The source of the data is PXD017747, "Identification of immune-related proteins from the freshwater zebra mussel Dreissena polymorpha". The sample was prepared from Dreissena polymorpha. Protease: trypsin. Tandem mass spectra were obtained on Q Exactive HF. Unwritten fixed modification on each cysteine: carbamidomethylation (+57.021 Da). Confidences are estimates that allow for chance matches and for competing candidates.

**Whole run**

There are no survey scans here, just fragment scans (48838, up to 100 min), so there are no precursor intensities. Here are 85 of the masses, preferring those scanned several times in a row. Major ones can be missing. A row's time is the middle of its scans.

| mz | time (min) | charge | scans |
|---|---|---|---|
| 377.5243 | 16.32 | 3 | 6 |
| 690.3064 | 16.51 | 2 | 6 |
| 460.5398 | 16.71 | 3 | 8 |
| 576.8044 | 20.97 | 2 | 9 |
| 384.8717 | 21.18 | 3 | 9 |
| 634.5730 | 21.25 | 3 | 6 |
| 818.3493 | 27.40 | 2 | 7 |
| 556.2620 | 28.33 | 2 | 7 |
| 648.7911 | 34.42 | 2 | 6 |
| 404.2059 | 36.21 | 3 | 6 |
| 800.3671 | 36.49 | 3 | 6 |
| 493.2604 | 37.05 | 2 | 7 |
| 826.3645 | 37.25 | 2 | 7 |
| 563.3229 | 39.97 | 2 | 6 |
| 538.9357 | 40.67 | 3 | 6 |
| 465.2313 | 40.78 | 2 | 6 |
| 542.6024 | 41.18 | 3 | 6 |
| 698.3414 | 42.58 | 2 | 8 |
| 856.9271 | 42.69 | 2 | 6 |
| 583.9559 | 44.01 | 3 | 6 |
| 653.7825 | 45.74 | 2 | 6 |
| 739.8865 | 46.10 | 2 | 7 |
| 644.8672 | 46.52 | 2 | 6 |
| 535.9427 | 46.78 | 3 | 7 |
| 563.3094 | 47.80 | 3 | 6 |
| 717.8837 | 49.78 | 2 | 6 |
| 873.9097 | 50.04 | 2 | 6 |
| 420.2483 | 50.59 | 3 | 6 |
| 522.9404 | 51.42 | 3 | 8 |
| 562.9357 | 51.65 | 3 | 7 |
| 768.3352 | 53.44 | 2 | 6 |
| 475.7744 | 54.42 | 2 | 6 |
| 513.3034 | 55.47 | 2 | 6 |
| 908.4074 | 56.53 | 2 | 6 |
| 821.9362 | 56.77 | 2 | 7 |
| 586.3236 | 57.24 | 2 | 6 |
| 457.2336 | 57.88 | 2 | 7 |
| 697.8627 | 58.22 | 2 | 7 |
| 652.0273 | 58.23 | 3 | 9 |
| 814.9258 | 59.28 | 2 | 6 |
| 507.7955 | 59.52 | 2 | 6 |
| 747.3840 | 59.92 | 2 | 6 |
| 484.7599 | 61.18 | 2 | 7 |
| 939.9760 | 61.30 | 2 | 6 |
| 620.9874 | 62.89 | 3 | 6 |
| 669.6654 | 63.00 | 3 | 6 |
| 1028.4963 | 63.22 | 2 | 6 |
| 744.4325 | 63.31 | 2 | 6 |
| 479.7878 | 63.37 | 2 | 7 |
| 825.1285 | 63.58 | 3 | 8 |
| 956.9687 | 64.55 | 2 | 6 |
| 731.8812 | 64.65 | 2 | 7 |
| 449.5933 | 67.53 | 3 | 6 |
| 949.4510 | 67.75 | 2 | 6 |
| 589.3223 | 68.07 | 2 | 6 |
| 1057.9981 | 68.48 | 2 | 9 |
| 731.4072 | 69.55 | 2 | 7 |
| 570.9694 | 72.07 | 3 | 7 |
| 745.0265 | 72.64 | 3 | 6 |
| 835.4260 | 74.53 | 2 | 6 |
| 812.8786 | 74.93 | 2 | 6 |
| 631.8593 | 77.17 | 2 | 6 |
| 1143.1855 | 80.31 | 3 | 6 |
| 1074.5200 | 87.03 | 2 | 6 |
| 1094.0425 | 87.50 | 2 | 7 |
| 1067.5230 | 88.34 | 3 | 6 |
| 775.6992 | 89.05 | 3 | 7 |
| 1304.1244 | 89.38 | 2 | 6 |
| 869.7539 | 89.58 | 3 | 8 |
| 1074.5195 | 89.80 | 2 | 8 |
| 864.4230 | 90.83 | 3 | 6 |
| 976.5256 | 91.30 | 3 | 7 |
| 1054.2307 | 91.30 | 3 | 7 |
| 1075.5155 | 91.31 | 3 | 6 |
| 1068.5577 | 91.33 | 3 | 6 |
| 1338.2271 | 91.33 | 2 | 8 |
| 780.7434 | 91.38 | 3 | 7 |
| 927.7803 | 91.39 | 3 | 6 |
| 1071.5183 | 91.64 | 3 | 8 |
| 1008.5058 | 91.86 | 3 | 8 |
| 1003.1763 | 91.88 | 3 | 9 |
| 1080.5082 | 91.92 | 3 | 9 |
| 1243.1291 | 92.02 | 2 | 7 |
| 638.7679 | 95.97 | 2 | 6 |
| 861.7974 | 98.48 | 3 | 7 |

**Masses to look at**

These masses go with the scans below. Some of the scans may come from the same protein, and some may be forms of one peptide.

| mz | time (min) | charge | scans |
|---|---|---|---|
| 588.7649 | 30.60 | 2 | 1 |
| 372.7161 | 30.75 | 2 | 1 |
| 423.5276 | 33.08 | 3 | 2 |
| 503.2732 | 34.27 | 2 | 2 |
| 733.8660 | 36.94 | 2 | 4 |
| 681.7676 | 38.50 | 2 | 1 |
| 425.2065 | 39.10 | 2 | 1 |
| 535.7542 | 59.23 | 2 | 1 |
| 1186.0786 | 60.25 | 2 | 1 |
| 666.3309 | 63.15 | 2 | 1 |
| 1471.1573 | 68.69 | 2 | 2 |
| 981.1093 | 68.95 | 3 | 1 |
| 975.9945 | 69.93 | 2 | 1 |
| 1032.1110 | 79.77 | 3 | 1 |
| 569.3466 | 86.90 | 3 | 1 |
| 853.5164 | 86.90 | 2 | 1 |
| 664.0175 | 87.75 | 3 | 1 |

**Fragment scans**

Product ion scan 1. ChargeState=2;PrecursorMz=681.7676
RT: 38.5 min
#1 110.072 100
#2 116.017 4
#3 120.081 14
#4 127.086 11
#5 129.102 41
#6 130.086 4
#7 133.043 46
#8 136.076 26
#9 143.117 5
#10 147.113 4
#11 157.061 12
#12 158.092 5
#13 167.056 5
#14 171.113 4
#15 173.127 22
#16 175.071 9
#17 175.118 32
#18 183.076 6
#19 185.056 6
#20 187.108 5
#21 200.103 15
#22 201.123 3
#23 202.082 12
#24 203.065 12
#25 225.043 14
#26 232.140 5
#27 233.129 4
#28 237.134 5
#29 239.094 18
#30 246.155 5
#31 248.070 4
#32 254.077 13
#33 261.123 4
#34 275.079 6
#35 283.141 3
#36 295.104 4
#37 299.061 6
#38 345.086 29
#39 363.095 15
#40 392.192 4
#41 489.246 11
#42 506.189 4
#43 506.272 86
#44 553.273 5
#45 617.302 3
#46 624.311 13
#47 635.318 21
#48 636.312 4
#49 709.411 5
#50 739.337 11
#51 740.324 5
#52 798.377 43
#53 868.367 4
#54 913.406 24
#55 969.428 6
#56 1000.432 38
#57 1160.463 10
Peptide matches: {"DSCSDYEPYAR": 0.99}
Fragment matches: 506.272 [y4], 133.043 [imm C(cam)], 798.377 [y6], 1000.432 [y8], 175.118 [y1], 345.086 [b3-H2O], 136.076 [imm Y], 913.406 [y7], 635.318 [y5], 363.095 [b3], 203.065 [b2], 489.246 [y4-NH3], 1160.463 [y9], 175.071 [a2], 185.056 [b2-H2O], 158.092 [y1-NH3], 246.155 [y2], 248.070 [internal SC], 233.129 [internal PY-CO], 392.192 [y3-NH3], 261.123 [internal PY], 617.302 [y5-H2O]

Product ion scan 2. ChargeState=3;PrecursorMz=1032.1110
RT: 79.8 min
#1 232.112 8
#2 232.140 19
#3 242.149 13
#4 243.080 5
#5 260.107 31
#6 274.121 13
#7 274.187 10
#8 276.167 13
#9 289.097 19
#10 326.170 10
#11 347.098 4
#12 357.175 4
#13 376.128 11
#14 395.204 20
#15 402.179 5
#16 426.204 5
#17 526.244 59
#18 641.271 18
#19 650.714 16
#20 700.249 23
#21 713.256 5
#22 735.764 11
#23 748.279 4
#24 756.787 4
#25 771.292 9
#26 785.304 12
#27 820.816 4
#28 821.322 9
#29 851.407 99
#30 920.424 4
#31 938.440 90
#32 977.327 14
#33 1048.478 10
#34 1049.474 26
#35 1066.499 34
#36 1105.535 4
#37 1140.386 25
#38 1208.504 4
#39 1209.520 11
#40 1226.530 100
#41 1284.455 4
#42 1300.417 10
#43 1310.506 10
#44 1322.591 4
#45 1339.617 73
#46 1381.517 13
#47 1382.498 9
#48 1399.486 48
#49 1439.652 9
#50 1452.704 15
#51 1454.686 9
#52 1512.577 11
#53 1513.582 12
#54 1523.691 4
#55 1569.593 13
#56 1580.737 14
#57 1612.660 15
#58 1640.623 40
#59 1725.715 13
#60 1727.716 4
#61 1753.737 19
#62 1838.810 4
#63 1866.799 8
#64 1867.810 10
Peptide matches: {"VCYDDDRECADIGAIICQSPLDMYGR via the M+2 peak": 0.99}
Fragment matches: 1226.530 [y10], 851.407 [y7], 938.440 [y8], 1339.617 [y11], 526.244 [y4], 1399.486 [b11], 1640.623 [b14], 1066.499 [y9], 260.107 [b2], 1049.474 [y9-NH3], 700.249 [b11++], 395.204 [y3], 289.097 [internal CQ], 232.140 [y2], 641.271 [y5], 1452.704 [y12], 1580.737 [y14], 274.121 [internal IC], 1569.593 [b13], 242.149 [internal IGA], 1513.582 [b12 isotope], 785.304 [b13++], 376.128 [internal CQS], 1512.577 [b12], 1867.810 [b16 isotope], 326.170 [internal PLD], 1048.478 [y9-H2O], 821.322 [b14++ isotope], 232.112 [a2], 1866.799 [b16], 426.204 [y7++], 402.179 [internal ICQ], 1322.591 [y11-NH3], 1838.810 [a16], 1208.504 [y10-H2O], 357.175 [internal ADIG], 820.816 [b14++], 756.787 [b12++], 1284.455 [b10], 920.424 [y8-H2O], 748.279 [b12-NH3++]

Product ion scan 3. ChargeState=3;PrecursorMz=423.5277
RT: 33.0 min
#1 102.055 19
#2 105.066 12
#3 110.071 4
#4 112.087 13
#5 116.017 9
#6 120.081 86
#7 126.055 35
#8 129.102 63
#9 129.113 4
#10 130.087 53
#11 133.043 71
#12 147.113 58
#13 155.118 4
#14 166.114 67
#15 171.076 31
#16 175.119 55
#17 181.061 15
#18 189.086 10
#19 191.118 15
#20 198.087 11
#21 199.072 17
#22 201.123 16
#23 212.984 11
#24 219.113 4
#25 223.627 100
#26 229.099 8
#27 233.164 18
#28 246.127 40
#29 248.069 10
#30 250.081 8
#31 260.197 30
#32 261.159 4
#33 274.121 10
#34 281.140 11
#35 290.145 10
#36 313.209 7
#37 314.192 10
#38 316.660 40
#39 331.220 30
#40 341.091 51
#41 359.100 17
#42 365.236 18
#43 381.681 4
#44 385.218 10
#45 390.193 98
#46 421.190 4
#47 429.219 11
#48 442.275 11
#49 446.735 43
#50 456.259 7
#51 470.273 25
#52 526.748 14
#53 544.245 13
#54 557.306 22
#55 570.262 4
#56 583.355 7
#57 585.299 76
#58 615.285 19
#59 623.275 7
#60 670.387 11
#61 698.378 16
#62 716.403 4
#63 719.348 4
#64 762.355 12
Peptide matches: {"ESCLFADDRR": 0.99}
Fragment matches: 223.627 [y3++], 390.193 [y6++], 120.081 [imm F], 133.043 [imm C(cam)], 166.114 [y2++], 175.119 [y1], 446.735 [y7++], 316.660 [y5++], 246.127 [internal CL-CO], 331.220 [y2], 102.055 [a1], 615.285 [y5-NH3], 233.164 [internal LF-CO], 359.100 [b3-H2O], 199.072 [b2-H2O], 191.118 [internal FA-CO], 526.748 [y8++], 544.245 [y4-NH3], 112.087 [imm R-NH3], 762.355 [y6-NH3], 429.219 [y3-NH3], 281.140 [y4++], 314.192 [y2-NH3], 274.121 [internal CL], 248.069 [internal SC], 189.086 [a2], 313.209 [y2-H2O], 381.681 [y6-NH3++], 570.262 [y9++], 261.159 [internal LF], 129.113 [imm R], 219.113 [internal FA], 421.190 [internal CLF]

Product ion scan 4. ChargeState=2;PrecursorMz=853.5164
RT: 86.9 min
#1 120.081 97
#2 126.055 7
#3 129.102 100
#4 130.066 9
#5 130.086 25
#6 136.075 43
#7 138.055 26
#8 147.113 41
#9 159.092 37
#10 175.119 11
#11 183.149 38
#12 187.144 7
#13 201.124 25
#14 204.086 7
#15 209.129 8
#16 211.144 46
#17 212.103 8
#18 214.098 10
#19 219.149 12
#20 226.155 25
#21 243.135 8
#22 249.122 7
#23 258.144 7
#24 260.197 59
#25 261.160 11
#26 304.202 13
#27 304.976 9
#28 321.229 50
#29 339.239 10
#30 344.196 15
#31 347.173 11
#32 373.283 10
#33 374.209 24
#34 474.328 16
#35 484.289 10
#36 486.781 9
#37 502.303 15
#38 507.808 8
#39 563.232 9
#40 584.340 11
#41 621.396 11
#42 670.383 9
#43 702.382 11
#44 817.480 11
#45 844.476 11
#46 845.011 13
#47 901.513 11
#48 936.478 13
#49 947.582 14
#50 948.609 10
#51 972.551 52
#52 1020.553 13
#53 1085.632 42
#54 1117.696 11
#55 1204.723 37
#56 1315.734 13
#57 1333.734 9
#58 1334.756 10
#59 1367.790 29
Peptide matches: {"KPLYSGIAAALFTILK": 0.99}
Fragment matches: 129.102 [y1-H2O], 120.081 [imm F], 260.197 [y2], 972.551 [b10], 321.229 [b3-H2O], 211.144 [internal PL], 136.075 [imm Y], 1085.632 [b11], 147.113 [y1], 183.149 [internal PL-CO], 1204.723 [y12], 1367.790 [y13], 130.086 [y1-NH3], 226.155 [b2], 374.209 [internal PLY], 474.328 [y4], 502.303 [b4], 947.582 [y9], 845.011 [precursor-NH3++], 1315.734 [b13-H2O], 261.160 [internal LF], 1117.696 [y11], 901.513 [b9], 621.396 [y5], 484.289 [b4-H2O], 373.283 [y3], 339.239 [b3], 486.781 [b10++], 209.129 [b2-NH3], 249.122 [internal FT], 258.144 [internal SGI]

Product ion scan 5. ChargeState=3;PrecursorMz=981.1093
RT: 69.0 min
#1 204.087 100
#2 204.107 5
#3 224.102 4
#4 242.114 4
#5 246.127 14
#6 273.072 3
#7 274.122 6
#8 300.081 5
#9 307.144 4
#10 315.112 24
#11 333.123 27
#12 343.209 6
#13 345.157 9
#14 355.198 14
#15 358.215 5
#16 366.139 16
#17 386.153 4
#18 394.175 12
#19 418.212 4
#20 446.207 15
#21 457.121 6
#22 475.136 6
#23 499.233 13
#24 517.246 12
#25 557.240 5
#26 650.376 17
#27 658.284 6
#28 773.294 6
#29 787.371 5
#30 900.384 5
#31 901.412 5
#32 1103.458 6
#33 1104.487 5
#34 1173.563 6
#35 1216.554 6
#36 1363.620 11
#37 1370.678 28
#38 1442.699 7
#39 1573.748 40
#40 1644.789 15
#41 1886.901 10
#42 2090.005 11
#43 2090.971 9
Peptide matches: {"ATCIAPLFINQTYSCK carrying about 1054 Da of N-glycan of unsettled composition": 0.90}
Fragment matches: 204.087 [ox HexNAc], 1370.678 [y11], 333.123 [b3], 315.112 [b3-H2O], 366.139 [ox HexHexNAc], 446.207 [b4], 246.127 [internal CI-CO], 499.233 [b5-H2O], 517.246 [b5], 394.175 [y3], 2090.005 [Y1], 1886.901 [Y0], 345.157 [internal CIA], 274.122 [internal CI], 658.284 [y5], 358.215 [internal PLF], 900.384 [y7], 557.240 [y4], 418.212 [a4], 307.144 [y2]

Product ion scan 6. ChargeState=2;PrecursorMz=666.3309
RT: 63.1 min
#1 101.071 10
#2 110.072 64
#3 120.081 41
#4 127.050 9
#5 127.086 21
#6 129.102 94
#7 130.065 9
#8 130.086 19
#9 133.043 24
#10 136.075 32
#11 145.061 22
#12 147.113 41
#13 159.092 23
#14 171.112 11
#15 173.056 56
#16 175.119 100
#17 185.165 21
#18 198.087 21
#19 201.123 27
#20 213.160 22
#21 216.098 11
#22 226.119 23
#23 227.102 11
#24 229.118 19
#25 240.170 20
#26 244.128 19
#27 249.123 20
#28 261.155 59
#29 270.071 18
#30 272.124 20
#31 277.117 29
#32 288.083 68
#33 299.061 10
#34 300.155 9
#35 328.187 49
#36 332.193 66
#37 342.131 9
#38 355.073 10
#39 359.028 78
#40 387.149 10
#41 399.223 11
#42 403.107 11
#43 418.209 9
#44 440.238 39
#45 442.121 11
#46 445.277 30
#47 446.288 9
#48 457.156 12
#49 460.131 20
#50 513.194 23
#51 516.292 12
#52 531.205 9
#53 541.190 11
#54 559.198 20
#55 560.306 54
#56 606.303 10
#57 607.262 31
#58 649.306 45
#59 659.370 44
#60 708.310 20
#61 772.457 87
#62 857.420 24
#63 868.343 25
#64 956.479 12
Peptide matches: {"DGDDGVIVDIANK via the M+1 peak": 0.99}
Fragment matches: 129.102 [y1-H2O], 772.457 [y7], 288.083 [b3], 332.193 [y3], 261.155 [y2], 173.056 [b2], 560.306 [y5], 328.187 [internal IVD], 659.370 [y6], 147.113 [y1], 445.277 [y4], 145.061 [a2], 559.198 [b6], 460.131 [b5], 272.124 [internal DGV], 244.128 [y2-NH3], 130.086 [y1-NH3], 270.071 [b3-H2O], 442.121 [b5-H2O], 399.223 [internal VDIA], 541.190 [b6-H2O], 403.107 [b4], 387.149 [internal DDGV], 531.205 [a6], 300.155 [internal DIA]

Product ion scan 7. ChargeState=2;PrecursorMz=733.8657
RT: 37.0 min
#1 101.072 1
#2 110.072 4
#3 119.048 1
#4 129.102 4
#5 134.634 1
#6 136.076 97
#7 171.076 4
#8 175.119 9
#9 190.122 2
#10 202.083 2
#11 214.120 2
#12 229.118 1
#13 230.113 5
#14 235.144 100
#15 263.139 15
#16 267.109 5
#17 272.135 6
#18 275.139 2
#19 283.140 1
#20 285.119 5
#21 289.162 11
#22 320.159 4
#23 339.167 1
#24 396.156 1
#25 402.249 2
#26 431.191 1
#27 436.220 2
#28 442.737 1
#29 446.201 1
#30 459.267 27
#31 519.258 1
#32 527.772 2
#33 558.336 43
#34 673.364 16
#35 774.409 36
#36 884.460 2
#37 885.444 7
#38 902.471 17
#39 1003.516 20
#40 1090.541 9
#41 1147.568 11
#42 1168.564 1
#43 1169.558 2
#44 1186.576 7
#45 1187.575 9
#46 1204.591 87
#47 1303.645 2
Peptide matches: {"YVGGSTQTDVGINR": 0.99}
Fragment matches: 235.144 [a2], 136.076 [imm Y], 1204.591 [y12], 558.336 [y5], 774.409 [y7], 459.267 [y4], 1003.516 [y9], 902.471 [y8], 673.364 [y6], 263.139 [b2], 289.162 [y2], 1147.568 [y11], 1187.575 [y12-NH3], 175.119 [y1], 1090.541 [y10], 885.444 [y8-NH3], 1186.576 [y12-H2O], 272.135 [y2-NH3], 230.113 [internal TQ], 320.159 [b3], 214.120 [internal VGG], 402.249 [y3], 1303.645 [y13], 202.083 [internal GGS], 884.460 [y8-H2O], 446.201 [b5-H2O], 442.737 [y8-H2O++], 101.072 [imm Q]

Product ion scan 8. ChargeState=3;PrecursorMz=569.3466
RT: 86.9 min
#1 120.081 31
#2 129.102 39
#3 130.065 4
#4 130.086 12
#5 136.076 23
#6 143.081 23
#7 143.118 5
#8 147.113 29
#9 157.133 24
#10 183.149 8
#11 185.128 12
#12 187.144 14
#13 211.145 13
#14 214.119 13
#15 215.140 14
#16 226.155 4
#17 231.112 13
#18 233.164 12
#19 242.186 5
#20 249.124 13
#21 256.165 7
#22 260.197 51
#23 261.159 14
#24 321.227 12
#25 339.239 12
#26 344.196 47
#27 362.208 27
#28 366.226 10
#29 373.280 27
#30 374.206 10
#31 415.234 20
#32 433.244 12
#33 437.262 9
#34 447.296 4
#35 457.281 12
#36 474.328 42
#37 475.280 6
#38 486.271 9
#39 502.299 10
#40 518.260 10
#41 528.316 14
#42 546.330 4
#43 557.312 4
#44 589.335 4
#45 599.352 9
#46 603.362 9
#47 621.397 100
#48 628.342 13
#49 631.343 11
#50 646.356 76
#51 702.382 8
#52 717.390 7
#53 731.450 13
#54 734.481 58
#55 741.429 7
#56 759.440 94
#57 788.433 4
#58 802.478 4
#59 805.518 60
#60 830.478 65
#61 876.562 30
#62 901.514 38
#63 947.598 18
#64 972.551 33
Same neutral mass as scan 4, in a different charge state and at about the same time. Shared peaks include scan 4's b9, b10, y1, y2, y3, y4, y5 and y9.
Peptide matches: {"KPLYSGIAAALFTILK": 0.99}
Fragment matches: 621.397 [y5], 759.440 [b7], 646.356 [b6], 830.478 [b8], 805.518 [y7], 734.481 [y6], 260.197 [y2], 344.196 [internal LFT-H2O], 474.328 [y4], 129.102 [y1-H2O], 901.514 [b9], 972.551 [b10], 120.081 [imm F], 876.562 [y8], 147.113 [y1], 362.208 [internal LFT], 373.280 [y3], 157.133 [internal IA-CO], 136.076 [imm Y], 143.081 [internal AA], 947.598 [y9], 187.144 [y3++], 215.140 [internal TI], 261.159 [internal LF], 211.145 [internal PL], 231.112 [internal FT-H2O], 731.450 [a7], 214.119 [internal AAA], 249.124 [internal FT], 628.342 [b6-H2O], 130.086 [y1-NH3], 185.128 [internal IA], 321.227 [b3-H2O], 339.239 [b3], 233.164 [internal LF-CO], 433.244 [internal ALFT], 631.343 [internal PLYSGI], 518.260 [internal PLYSG], 374.206 [internal PLY], 502.299 [b4], 183.149 [internal PL-CO], 741.429 [b7-H2O], 256.165 [internal IAA], 242.186 [y2-H2O], 226.155 [b2], 802.478 [a8], 589.335 [b5]

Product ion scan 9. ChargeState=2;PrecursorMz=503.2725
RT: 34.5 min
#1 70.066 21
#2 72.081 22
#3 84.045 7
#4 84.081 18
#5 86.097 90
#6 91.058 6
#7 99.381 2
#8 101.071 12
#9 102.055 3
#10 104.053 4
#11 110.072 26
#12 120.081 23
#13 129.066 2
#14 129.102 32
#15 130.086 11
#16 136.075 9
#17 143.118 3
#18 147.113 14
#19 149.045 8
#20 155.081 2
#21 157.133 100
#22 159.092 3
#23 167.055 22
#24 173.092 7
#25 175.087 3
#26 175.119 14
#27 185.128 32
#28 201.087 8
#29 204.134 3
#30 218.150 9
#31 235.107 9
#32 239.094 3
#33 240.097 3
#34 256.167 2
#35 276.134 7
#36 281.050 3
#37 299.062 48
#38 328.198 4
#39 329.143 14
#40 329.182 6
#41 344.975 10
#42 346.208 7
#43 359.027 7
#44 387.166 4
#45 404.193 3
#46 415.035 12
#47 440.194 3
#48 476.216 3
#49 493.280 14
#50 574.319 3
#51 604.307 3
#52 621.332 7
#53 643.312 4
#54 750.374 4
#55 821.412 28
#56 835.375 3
Peptide matches: {"AIAEQFQAK": 0.99}
Fragment matches: 157.133 [a2], 86.097 [imm L/I], 185.128 [b2], 129.102 [y1-H2O], 821.412 [y7], 120.081 [imm F], 84.081 [imm K-NH3], 147.113 [y1], 329.143 [internal AEQ], 493.280 [y4], 101.071 [imm Q], 130.086 [y1-NH3], 218.150 [y2], 201.087 [internal AE], 621.332 [y5], 276.134 [internal QF], 84.045 [imm E-H2O], 173.092 [internal AE-CO], 346.208 [y3], 329.182 [y3-NH3], 643.312 [b6-NH3], 750.374 [y6], 328.198 [y3-H2O], 604.307 [y5-NH3], 476.216 [internal AEQF], 102.055 [imm E], 404.193 [internal QFQ], 256.167 [b3]

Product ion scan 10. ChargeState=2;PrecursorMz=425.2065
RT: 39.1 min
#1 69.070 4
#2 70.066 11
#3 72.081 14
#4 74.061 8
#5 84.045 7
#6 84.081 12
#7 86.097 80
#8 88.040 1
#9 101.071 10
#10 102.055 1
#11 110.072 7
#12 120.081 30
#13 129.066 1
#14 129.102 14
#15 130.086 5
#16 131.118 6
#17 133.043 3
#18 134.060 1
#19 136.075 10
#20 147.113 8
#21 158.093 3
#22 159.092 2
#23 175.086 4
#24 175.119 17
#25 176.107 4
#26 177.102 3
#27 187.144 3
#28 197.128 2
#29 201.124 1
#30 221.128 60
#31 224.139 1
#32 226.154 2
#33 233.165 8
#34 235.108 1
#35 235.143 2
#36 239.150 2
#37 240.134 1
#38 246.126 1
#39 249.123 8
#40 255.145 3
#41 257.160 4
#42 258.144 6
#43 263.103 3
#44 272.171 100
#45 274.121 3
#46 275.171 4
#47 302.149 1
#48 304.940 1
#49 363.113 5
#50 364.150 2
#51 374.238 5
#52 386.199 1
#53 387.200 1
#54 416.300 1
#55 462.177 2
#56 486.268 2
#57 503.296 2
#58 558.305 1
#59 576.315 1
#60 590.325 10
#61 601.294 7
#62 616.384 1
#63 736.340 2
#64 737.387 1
Peptide matches: {"TFDVDPR": 0.90}
Fragment matches: 272.171 [y2], 221.128 [a2], 120.081 [imm F], 175.119 [y1], 72.081 [imm V], 70.066 [imm P], 74.061 [a1], 249.123 [b2], 601.294 [y5], 158.093 [y1-NH3], 255.145 [y2-NH3], 263.103 [internal FD], 364.150 [b3], 486.268 [y4], 387.200 [y3], 235.108 [internal FD-CO], 88.040 [imm D]

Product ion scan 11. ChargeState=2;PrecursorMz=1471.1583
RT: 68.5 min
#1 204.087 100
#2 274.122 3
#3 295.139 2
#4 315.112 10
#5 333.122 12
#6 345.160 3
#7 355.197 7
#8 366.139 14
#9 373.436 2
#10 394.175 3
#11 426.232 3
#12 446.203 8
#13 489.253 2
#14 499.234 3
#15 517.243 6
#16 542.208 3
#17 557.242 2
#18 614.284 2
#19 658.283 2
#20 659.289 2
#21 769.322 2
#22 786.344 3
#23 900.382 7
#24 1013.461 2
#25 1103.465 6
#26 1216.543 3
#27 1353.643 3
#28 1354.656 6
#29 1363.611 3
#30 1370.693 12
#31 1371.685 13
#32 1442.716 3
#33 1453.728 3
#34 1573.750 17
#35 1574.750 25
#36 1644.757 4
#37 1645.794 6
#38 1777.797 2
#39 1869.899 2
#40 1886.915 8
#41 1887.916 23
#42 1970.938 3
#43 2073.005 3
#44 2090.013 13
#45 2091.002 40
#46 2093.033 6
Peptide matches: {"ATCIAPLFINQTYSCK plus an N-glycan near 1054 Da; its composition is open": 0.90}
Fragment matches: 204.087 [ox HexNAc], 366.139 [ox HexHexNAc], 2090.013 [Y1], 1371.685 [y11 isotope], 333.122 [b3], 1370.693 [y11], 315.112 [b3-H2O], 1886.915 [Y0], 446.203 [b4], 900.382 [y7], 517.243 [b5], 394.175 [y3], 499.234 [b5-H2O], 786.344 [y6], 345.160 [internal CIA], 274.122 [internal CI], 1353.643 [y11-NH3], 557.242 [y4], 1013.461 [y8], 769.322 [y6-NH3], 658.283 [y5]

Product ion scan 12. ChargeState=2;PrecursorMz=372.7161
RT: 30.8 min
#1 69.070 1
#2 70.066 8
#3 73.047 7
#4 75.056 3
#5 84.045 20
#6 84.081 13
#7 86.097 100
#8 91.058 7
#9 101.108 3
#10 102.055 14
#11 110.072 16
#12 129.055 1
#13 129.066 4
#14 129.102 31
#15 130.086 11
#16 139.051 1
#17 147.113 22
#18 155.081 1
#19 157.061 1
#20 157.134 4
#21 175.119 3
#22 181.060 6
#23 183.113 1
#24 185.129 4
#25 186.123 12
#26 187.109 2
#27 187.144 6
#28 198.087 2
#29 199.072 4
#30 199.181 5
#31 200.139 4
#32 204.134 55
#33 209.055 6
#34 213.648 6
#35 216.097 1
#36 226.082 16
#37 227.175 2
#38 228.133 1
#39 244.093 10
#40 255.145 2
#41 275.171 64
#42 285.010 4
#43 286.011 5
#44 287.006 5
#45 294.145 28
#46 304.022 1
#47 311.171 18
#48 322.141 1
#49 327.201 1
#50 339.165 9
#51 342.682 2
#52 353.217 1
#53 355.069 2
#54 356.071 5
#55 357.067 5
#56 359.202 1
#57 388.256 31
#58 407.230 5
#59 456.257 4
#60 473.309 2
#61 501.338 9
Peptide matches: {"ENILAGK": 0.98}
Fragment matches: 86.097 [imm L/I], 275.171 [y3], 204.134 [y2], 129.102 [y1-H2O], 388.256 [y4], 147.113 [y1], 84.045 [imm E-H2O], 226.082 [b2-H2O], 102.055 [a1], 84.081 [imm K-NH3], 186.123 [y2-H2O], 130.086 [y1-NH3], 244.093 [b2], 339.165 [b3-H2O], 501.338 [y5], 199.181 [internal IL-CO], 200.139 [internal NI-CO], 157.134 [internal LA-CO], 129.066 [internal AG], 185.129 [internal LA], 101.108 [imm K], 187.109 [y2-NH3], 227.175 [internal IL], 216.097 [a2], 228.133 [internal NI]

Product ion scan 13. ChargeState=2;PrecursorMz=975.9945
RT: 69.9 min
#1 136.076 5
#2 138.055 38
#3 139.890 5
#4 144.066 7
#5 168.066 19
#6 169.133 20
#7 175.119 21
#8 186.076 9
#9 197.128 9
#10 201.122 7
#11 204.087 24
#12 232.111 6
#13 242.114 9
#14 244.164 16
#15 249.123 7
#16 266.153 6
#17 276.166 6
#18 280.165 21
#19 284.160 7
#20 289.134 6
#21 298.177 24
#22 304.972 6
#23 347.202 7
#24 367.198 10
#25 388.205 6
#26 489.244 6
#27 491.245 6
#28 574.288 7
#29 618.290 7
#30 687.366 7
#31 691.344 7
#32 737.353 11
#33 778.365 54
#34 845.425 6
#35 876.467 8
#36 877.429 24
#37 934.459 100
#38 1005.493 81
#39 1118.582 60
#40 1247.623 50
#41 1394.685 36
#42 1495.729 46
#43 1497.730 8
Peptide matches: {"ATSPVTFELAGVSTNEATR": 0.99}
Fragment matches: 934.459 [y9], 1005.493 [y10], 1118.582 [y11], 778.365 [y7], 1247.623 [y12], 1495.729 [y14], 1394.685 [y13], 298.177 [internal PVT], 877.429 [y8], 280.165 [internal PVT-H2O], 175.119 [y1], 169.133 [internal PV-CO], 197.128 [internal PV], 242.114 [b3-H2O], 687.366 [internal PVTFEL], 691.344 [y6], 574.288 [internal PVTFE], 347.202 [y3], 284.160 [internal SPV], 249.123 [internal TF], 201.122 [internal VT], 491.245 [internal TFEL], 276.166 [y2]

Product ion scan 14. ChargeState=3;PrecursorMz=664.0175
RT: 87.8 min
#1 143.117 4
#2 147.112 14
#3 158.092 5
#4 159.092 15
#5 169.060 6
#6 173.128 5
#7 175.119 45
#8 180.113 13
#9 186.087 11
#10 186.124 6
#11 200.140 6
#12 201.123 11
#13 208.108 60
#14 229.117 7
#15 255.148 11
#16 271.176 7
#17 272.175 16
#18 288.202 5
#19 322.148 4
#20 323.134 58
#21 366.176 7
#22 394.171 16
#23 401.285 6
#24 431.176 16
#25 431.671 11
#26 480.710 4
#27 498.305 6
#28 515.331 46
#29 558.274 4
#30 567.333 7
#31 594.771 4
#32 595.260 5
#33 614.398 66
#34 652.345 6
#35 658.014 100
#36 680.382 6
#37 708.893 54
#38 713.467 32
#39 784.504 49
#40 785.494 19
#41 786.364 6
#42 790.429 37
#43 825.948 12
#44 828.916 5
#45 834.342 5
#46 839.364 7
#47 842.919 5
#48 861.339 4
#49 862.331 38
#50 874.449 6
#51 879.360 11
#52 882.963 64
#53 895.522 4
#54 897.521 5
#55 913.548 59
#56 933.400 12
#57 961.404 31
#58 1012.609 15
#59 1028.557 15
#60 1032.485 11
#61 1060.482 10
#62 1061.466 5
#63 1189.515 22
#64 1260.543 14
Peptide matches: {"QPNAYGPEVVEAVVNIIR, carrying a sodium ion in place of a proton (+21.982 Da) at an undetermined site": 0.90}
Fragment matches: 658.014 [precursor-H2O+++], 614.398 [y5], 882.963 [y16++], 208.108 [b2-H2O], 913.548 [y8], 323.134 [b3-NH3], 708.893 [y13++], 784.504 [y7], 515.331 [y4], 175.119 [y1], 862.331 [b8-NH3], 790.429 [y14++], 713.467 [y6], 961.404 [b9-NH3], 1189.515 [b11-NH3], 394.171 [b4-NH3], 1012.609 [y9], 1260.543 [b12-NH3], 825.948 [y15++], 879.360 [b8], 201.123 [internal VE-CO], 186.087 [internal NA], 1060.482 [b10-NH3], 229.117 [internal VE], 271.176 [y2-NH3], 874.449 [y16-NH3++], 401.285 [y3], 498.305 [y4-NH3], 680.382 [y12++], 158.092 [y1-NH3], 288.202 [y2], 895.522 [y8-H2O], 322.148 [b3-H2O], 861.339 [b8-H2O]

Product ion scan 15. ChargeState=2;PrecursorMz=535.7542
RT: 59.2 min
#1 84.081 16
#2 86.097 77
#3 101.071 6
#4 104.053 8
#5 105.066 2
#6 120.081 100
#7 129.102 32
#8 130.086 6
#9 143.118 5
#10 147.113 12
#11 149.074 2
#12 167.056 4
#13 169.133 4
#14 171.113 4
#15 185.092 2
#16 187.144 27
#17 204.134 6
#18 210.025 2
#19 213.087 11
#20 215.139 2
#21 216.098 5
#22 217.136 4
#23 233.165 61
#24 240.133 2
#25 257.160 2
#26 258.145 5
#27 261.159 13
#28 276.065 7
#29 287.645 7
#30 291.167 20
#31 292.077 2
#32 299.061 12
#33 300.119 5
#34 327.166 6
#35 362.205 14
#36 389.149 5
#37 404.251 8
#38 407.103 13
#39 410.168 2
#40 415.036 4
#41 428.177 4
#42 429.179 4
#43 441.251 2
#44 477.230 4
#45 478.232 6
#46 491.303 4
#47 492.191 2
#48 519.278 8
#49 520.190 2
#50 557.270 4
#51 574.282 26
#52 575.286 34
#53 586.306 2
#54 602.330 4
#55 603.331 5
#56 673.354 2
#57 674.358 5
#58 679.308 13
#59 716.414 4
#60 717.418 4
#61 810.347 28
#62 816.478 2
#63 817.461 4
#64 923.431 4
Peptide matches: {"FLMCDLSGK": 0.99}
Fragment matches: 120.081 [imm F], 86.097 [imm L/I], 233.165 [a2], 129.102 [y1-H2O], 810.347 [y7], 291.167 [y3], 84.081 [imm K-NH3], 679.308 [y6], 261.159 [b2], 407.103 [internal MCD], 147.113 [y1], 104.053 [imm M], 404.251 [y4], 519.278 [y5], 276.065 [internal CD], 130.086 [y1-NH3], 204.134 [y2], 258.145 [internal LSG], 389.149 [internal CDL], 923.431 [y8], 292.077 [internal MC], 240.133 [internal LSG-H2O], 520.190 [internal LMCD]
Likely also present: TIKFPTAGLVPDSQK/3 at m/z 534.63, with 215.139 [b2], 362.205 [y3], 477.230 [y4], 574.282 [y5], 673.354 [y6]

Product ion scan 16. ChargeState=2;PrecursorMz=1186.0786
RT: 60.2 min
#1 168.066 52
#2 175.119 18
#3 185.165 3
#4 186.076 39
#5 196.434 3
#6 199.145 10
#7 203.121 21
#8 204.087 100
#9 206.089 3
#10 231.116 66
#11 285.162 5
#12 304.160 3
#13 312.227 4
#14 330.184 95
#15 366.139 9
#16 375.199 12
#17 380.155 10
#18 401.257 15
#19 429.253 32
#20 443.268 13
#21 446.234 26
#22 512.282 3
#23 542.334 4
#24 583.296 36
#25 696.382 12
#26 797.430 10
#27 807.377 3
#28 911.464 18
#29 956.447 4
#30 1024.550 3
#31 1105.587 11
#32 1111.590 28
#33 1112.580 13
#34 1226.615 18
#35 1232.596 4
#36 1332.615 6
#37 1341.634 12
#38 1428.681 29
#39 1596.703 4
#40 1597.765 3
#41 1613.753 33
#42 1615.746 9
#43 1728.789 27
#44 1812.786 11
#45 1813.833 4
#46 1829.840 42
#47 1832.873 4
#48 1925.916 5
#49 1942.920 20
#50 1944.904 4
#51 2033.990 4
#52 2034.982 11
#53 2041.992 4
Peptide matches: {"VMVVITDGQSDDSINTLHAAER": 0.99}
Fragment matches: 330.184 [b3], 231.116 [b2], 1829.840 [y17], 583.296 [y5], 1613.753 [y15], 429.253 [b4], 1428.681 [y13], 1111.590 [y10], 1728.789 [y16], 446.234 [y4], 203.121 [a2], 1942.920 [y18], 1226.615 [y11], 911.464 [y8], 175.119 [y1], 401.257 [a4], 443.268 [internal MVVI], 375.199 [y3], 1341.634 [y12], 696.382 [y6], 1812.786 [y17-NH3], 797.430 [y7], 199.145 [internal VV], 1925.916 [b18], 312.227 [internal VVI], 1596.703 [y15-NH3], 2041.992 [y19], 542.334 [b5], 1024.550 [y9], 807.377 [y15++], 304.160 [y2]

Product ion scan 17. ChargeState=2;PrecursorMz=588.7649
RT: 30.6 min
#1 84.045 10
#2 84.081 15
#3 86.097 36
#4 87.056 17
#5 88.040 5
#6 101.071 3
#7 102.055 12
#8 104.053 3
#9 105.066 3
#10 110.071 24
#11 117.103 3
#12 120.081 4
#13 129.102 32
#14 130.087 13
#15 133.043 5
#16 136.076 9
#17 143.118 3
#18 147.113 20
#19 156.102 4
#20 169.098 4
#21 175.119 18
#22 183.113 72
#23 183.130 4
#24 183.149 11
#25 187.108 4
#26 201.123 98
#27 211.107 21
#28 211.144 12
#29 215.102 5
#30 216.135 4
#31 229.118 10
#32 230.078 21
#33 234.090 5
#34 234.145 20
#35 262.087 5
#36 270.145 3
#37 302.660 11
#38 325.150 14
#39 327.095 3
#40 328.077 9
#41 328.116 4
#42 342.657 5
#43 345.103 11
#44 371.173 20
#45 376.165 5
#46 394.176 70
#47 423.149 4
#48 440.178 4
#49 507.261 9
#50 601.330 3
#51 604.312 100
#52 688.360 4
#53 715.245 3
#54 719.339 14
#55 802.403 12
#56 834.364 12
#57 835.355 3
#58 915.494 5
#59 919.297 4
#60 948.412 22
Peptide matches: {"EVNDDPICSK": 0.99}
Fragment matches: 604.312 [y5], 201.123 [a2], 394.176 [y3], 86.097 [imm L/I], 129.102 [y1-H2O], 948.412 [y8], 230.078 [internal ND], 211.107 [b2-H2O], 147.113 [y1], 234.145 [y2], 371.173 [internal PIC], 87.056 [imm N], 84.081 [imm K-NH3], 325.150 [b3-H2O], 719.339 [y6], 130.087 [y1-NH3], 102.055 [a1], 211.144 [internal PI], 834.364 [y7], 183.149 [internal PI-CO], 302.660 [y5++], 345.103 [internal NDD], 229.118 [b2], 84.045 [imm E-H2O], 507.261 [y4], 376.165 [y3-H2O], 88.040 [imm D], 133.043 [imm C(cam)], 328.116 [internal DDP], 440.178 [b4-H2O], 216.135 [y2-H2O]

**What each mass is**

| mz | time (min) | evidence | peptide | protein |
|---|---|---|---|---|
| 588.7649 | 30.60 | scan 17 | EVNDDPICSK | Uncharacterized protein (A0A9D4HEH7) |
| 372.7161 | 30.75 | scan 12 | ENILAGK | Uncharacterized protein (A0A9D4ERL0) |
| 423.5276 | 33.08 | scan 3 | ESCLFADDRR | Uncharacterized protein (A0A9D4ERL0) |
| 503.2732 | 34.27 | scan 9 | AIAEQFQAK | Uncharacterized protein (A0A9D4HEH7) |
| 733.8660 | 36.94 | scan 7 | YVGGSTQTDVGINR | Uncharacterized protein (A0A9D4ERL0) |
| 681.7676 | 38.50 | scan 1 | DSCSDYEPYAR | Uncharacterized protein (A0A9D4HEH7) |
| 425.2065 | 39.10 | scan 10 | TFDVDPR | Uncharacterized protein (A0A9D4HEH7) |
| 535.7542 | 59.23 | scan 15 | FLMCDLSGK | Uncharacterized protein (A0A9D4ERL0) |
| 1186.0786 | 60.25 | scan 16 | VMVVITDGQSDDSINTLHAAER | Uncharacterized protein (A0A9D4ERL0) |
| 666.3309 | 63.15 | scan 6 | DGDDGVIVDIANK via the M+1 peak | Serpin domain-containing protein (A0A9D4INI1) |
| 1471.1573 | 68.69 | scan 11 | ATCIAPLFINQTYSCK, glycosylated (about 1054 Da of glycan, composition uncertain) | Uncharacterized protein (A0A9D4ERL0) |
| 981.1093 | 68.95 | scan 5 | ATCIAPLFINQTYSCK carrying about 1054 Da of N-glycan of unsettled composition | Uncharacterized protein (A0A9D4ERL0) |
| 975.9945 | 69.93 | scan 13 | ATSPVTFELAGVSTNEATR | BRO1 domain-containing protein (A0A9D4R2R7) |
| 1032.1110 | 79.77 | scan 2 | VCYDDDRECADIGAIICQSPLDMYGR via the M+2 peak | Uncharacterized protein (A0A9D4HEH7) |
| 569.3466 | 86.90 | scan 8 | KPLYSGIAAALFTILK | Uncharacterized protein (A0A9D4ERL0) |
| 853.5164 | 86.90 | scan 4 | KPLYSGIAAALFTILK | Uncharacterized protein (A0A9D4ERL0) |
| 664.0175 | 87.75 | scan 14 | QPNAYGPEVVEAVVNIIR with a sodium ion in place of a proton (+21.982 Da) (unlocalised) | Uncharacterized protein (A0A9D4ERL0) |

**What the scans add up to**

- Scans 1, 2, 9, 10 and 17: 5 peptides of Uncharacterized protein (DPMN_103552, A0A9D4HEH7). These scans cover residues 98-107, 286-311, 731-739, 1414-1420 and 1595-1605 of its 1768 residues.
- Scans 3, 4, 5, 7, 8, 11, 12, 14, 15 and 16: 8 peptides of Uncharacterized protein (DPMN_163179, A0A9D4ERL0). These scans cover residues 29-56, 125-140, 260-273, 292-313, 366-381, 526-534 and 579-585 of its 724 residues.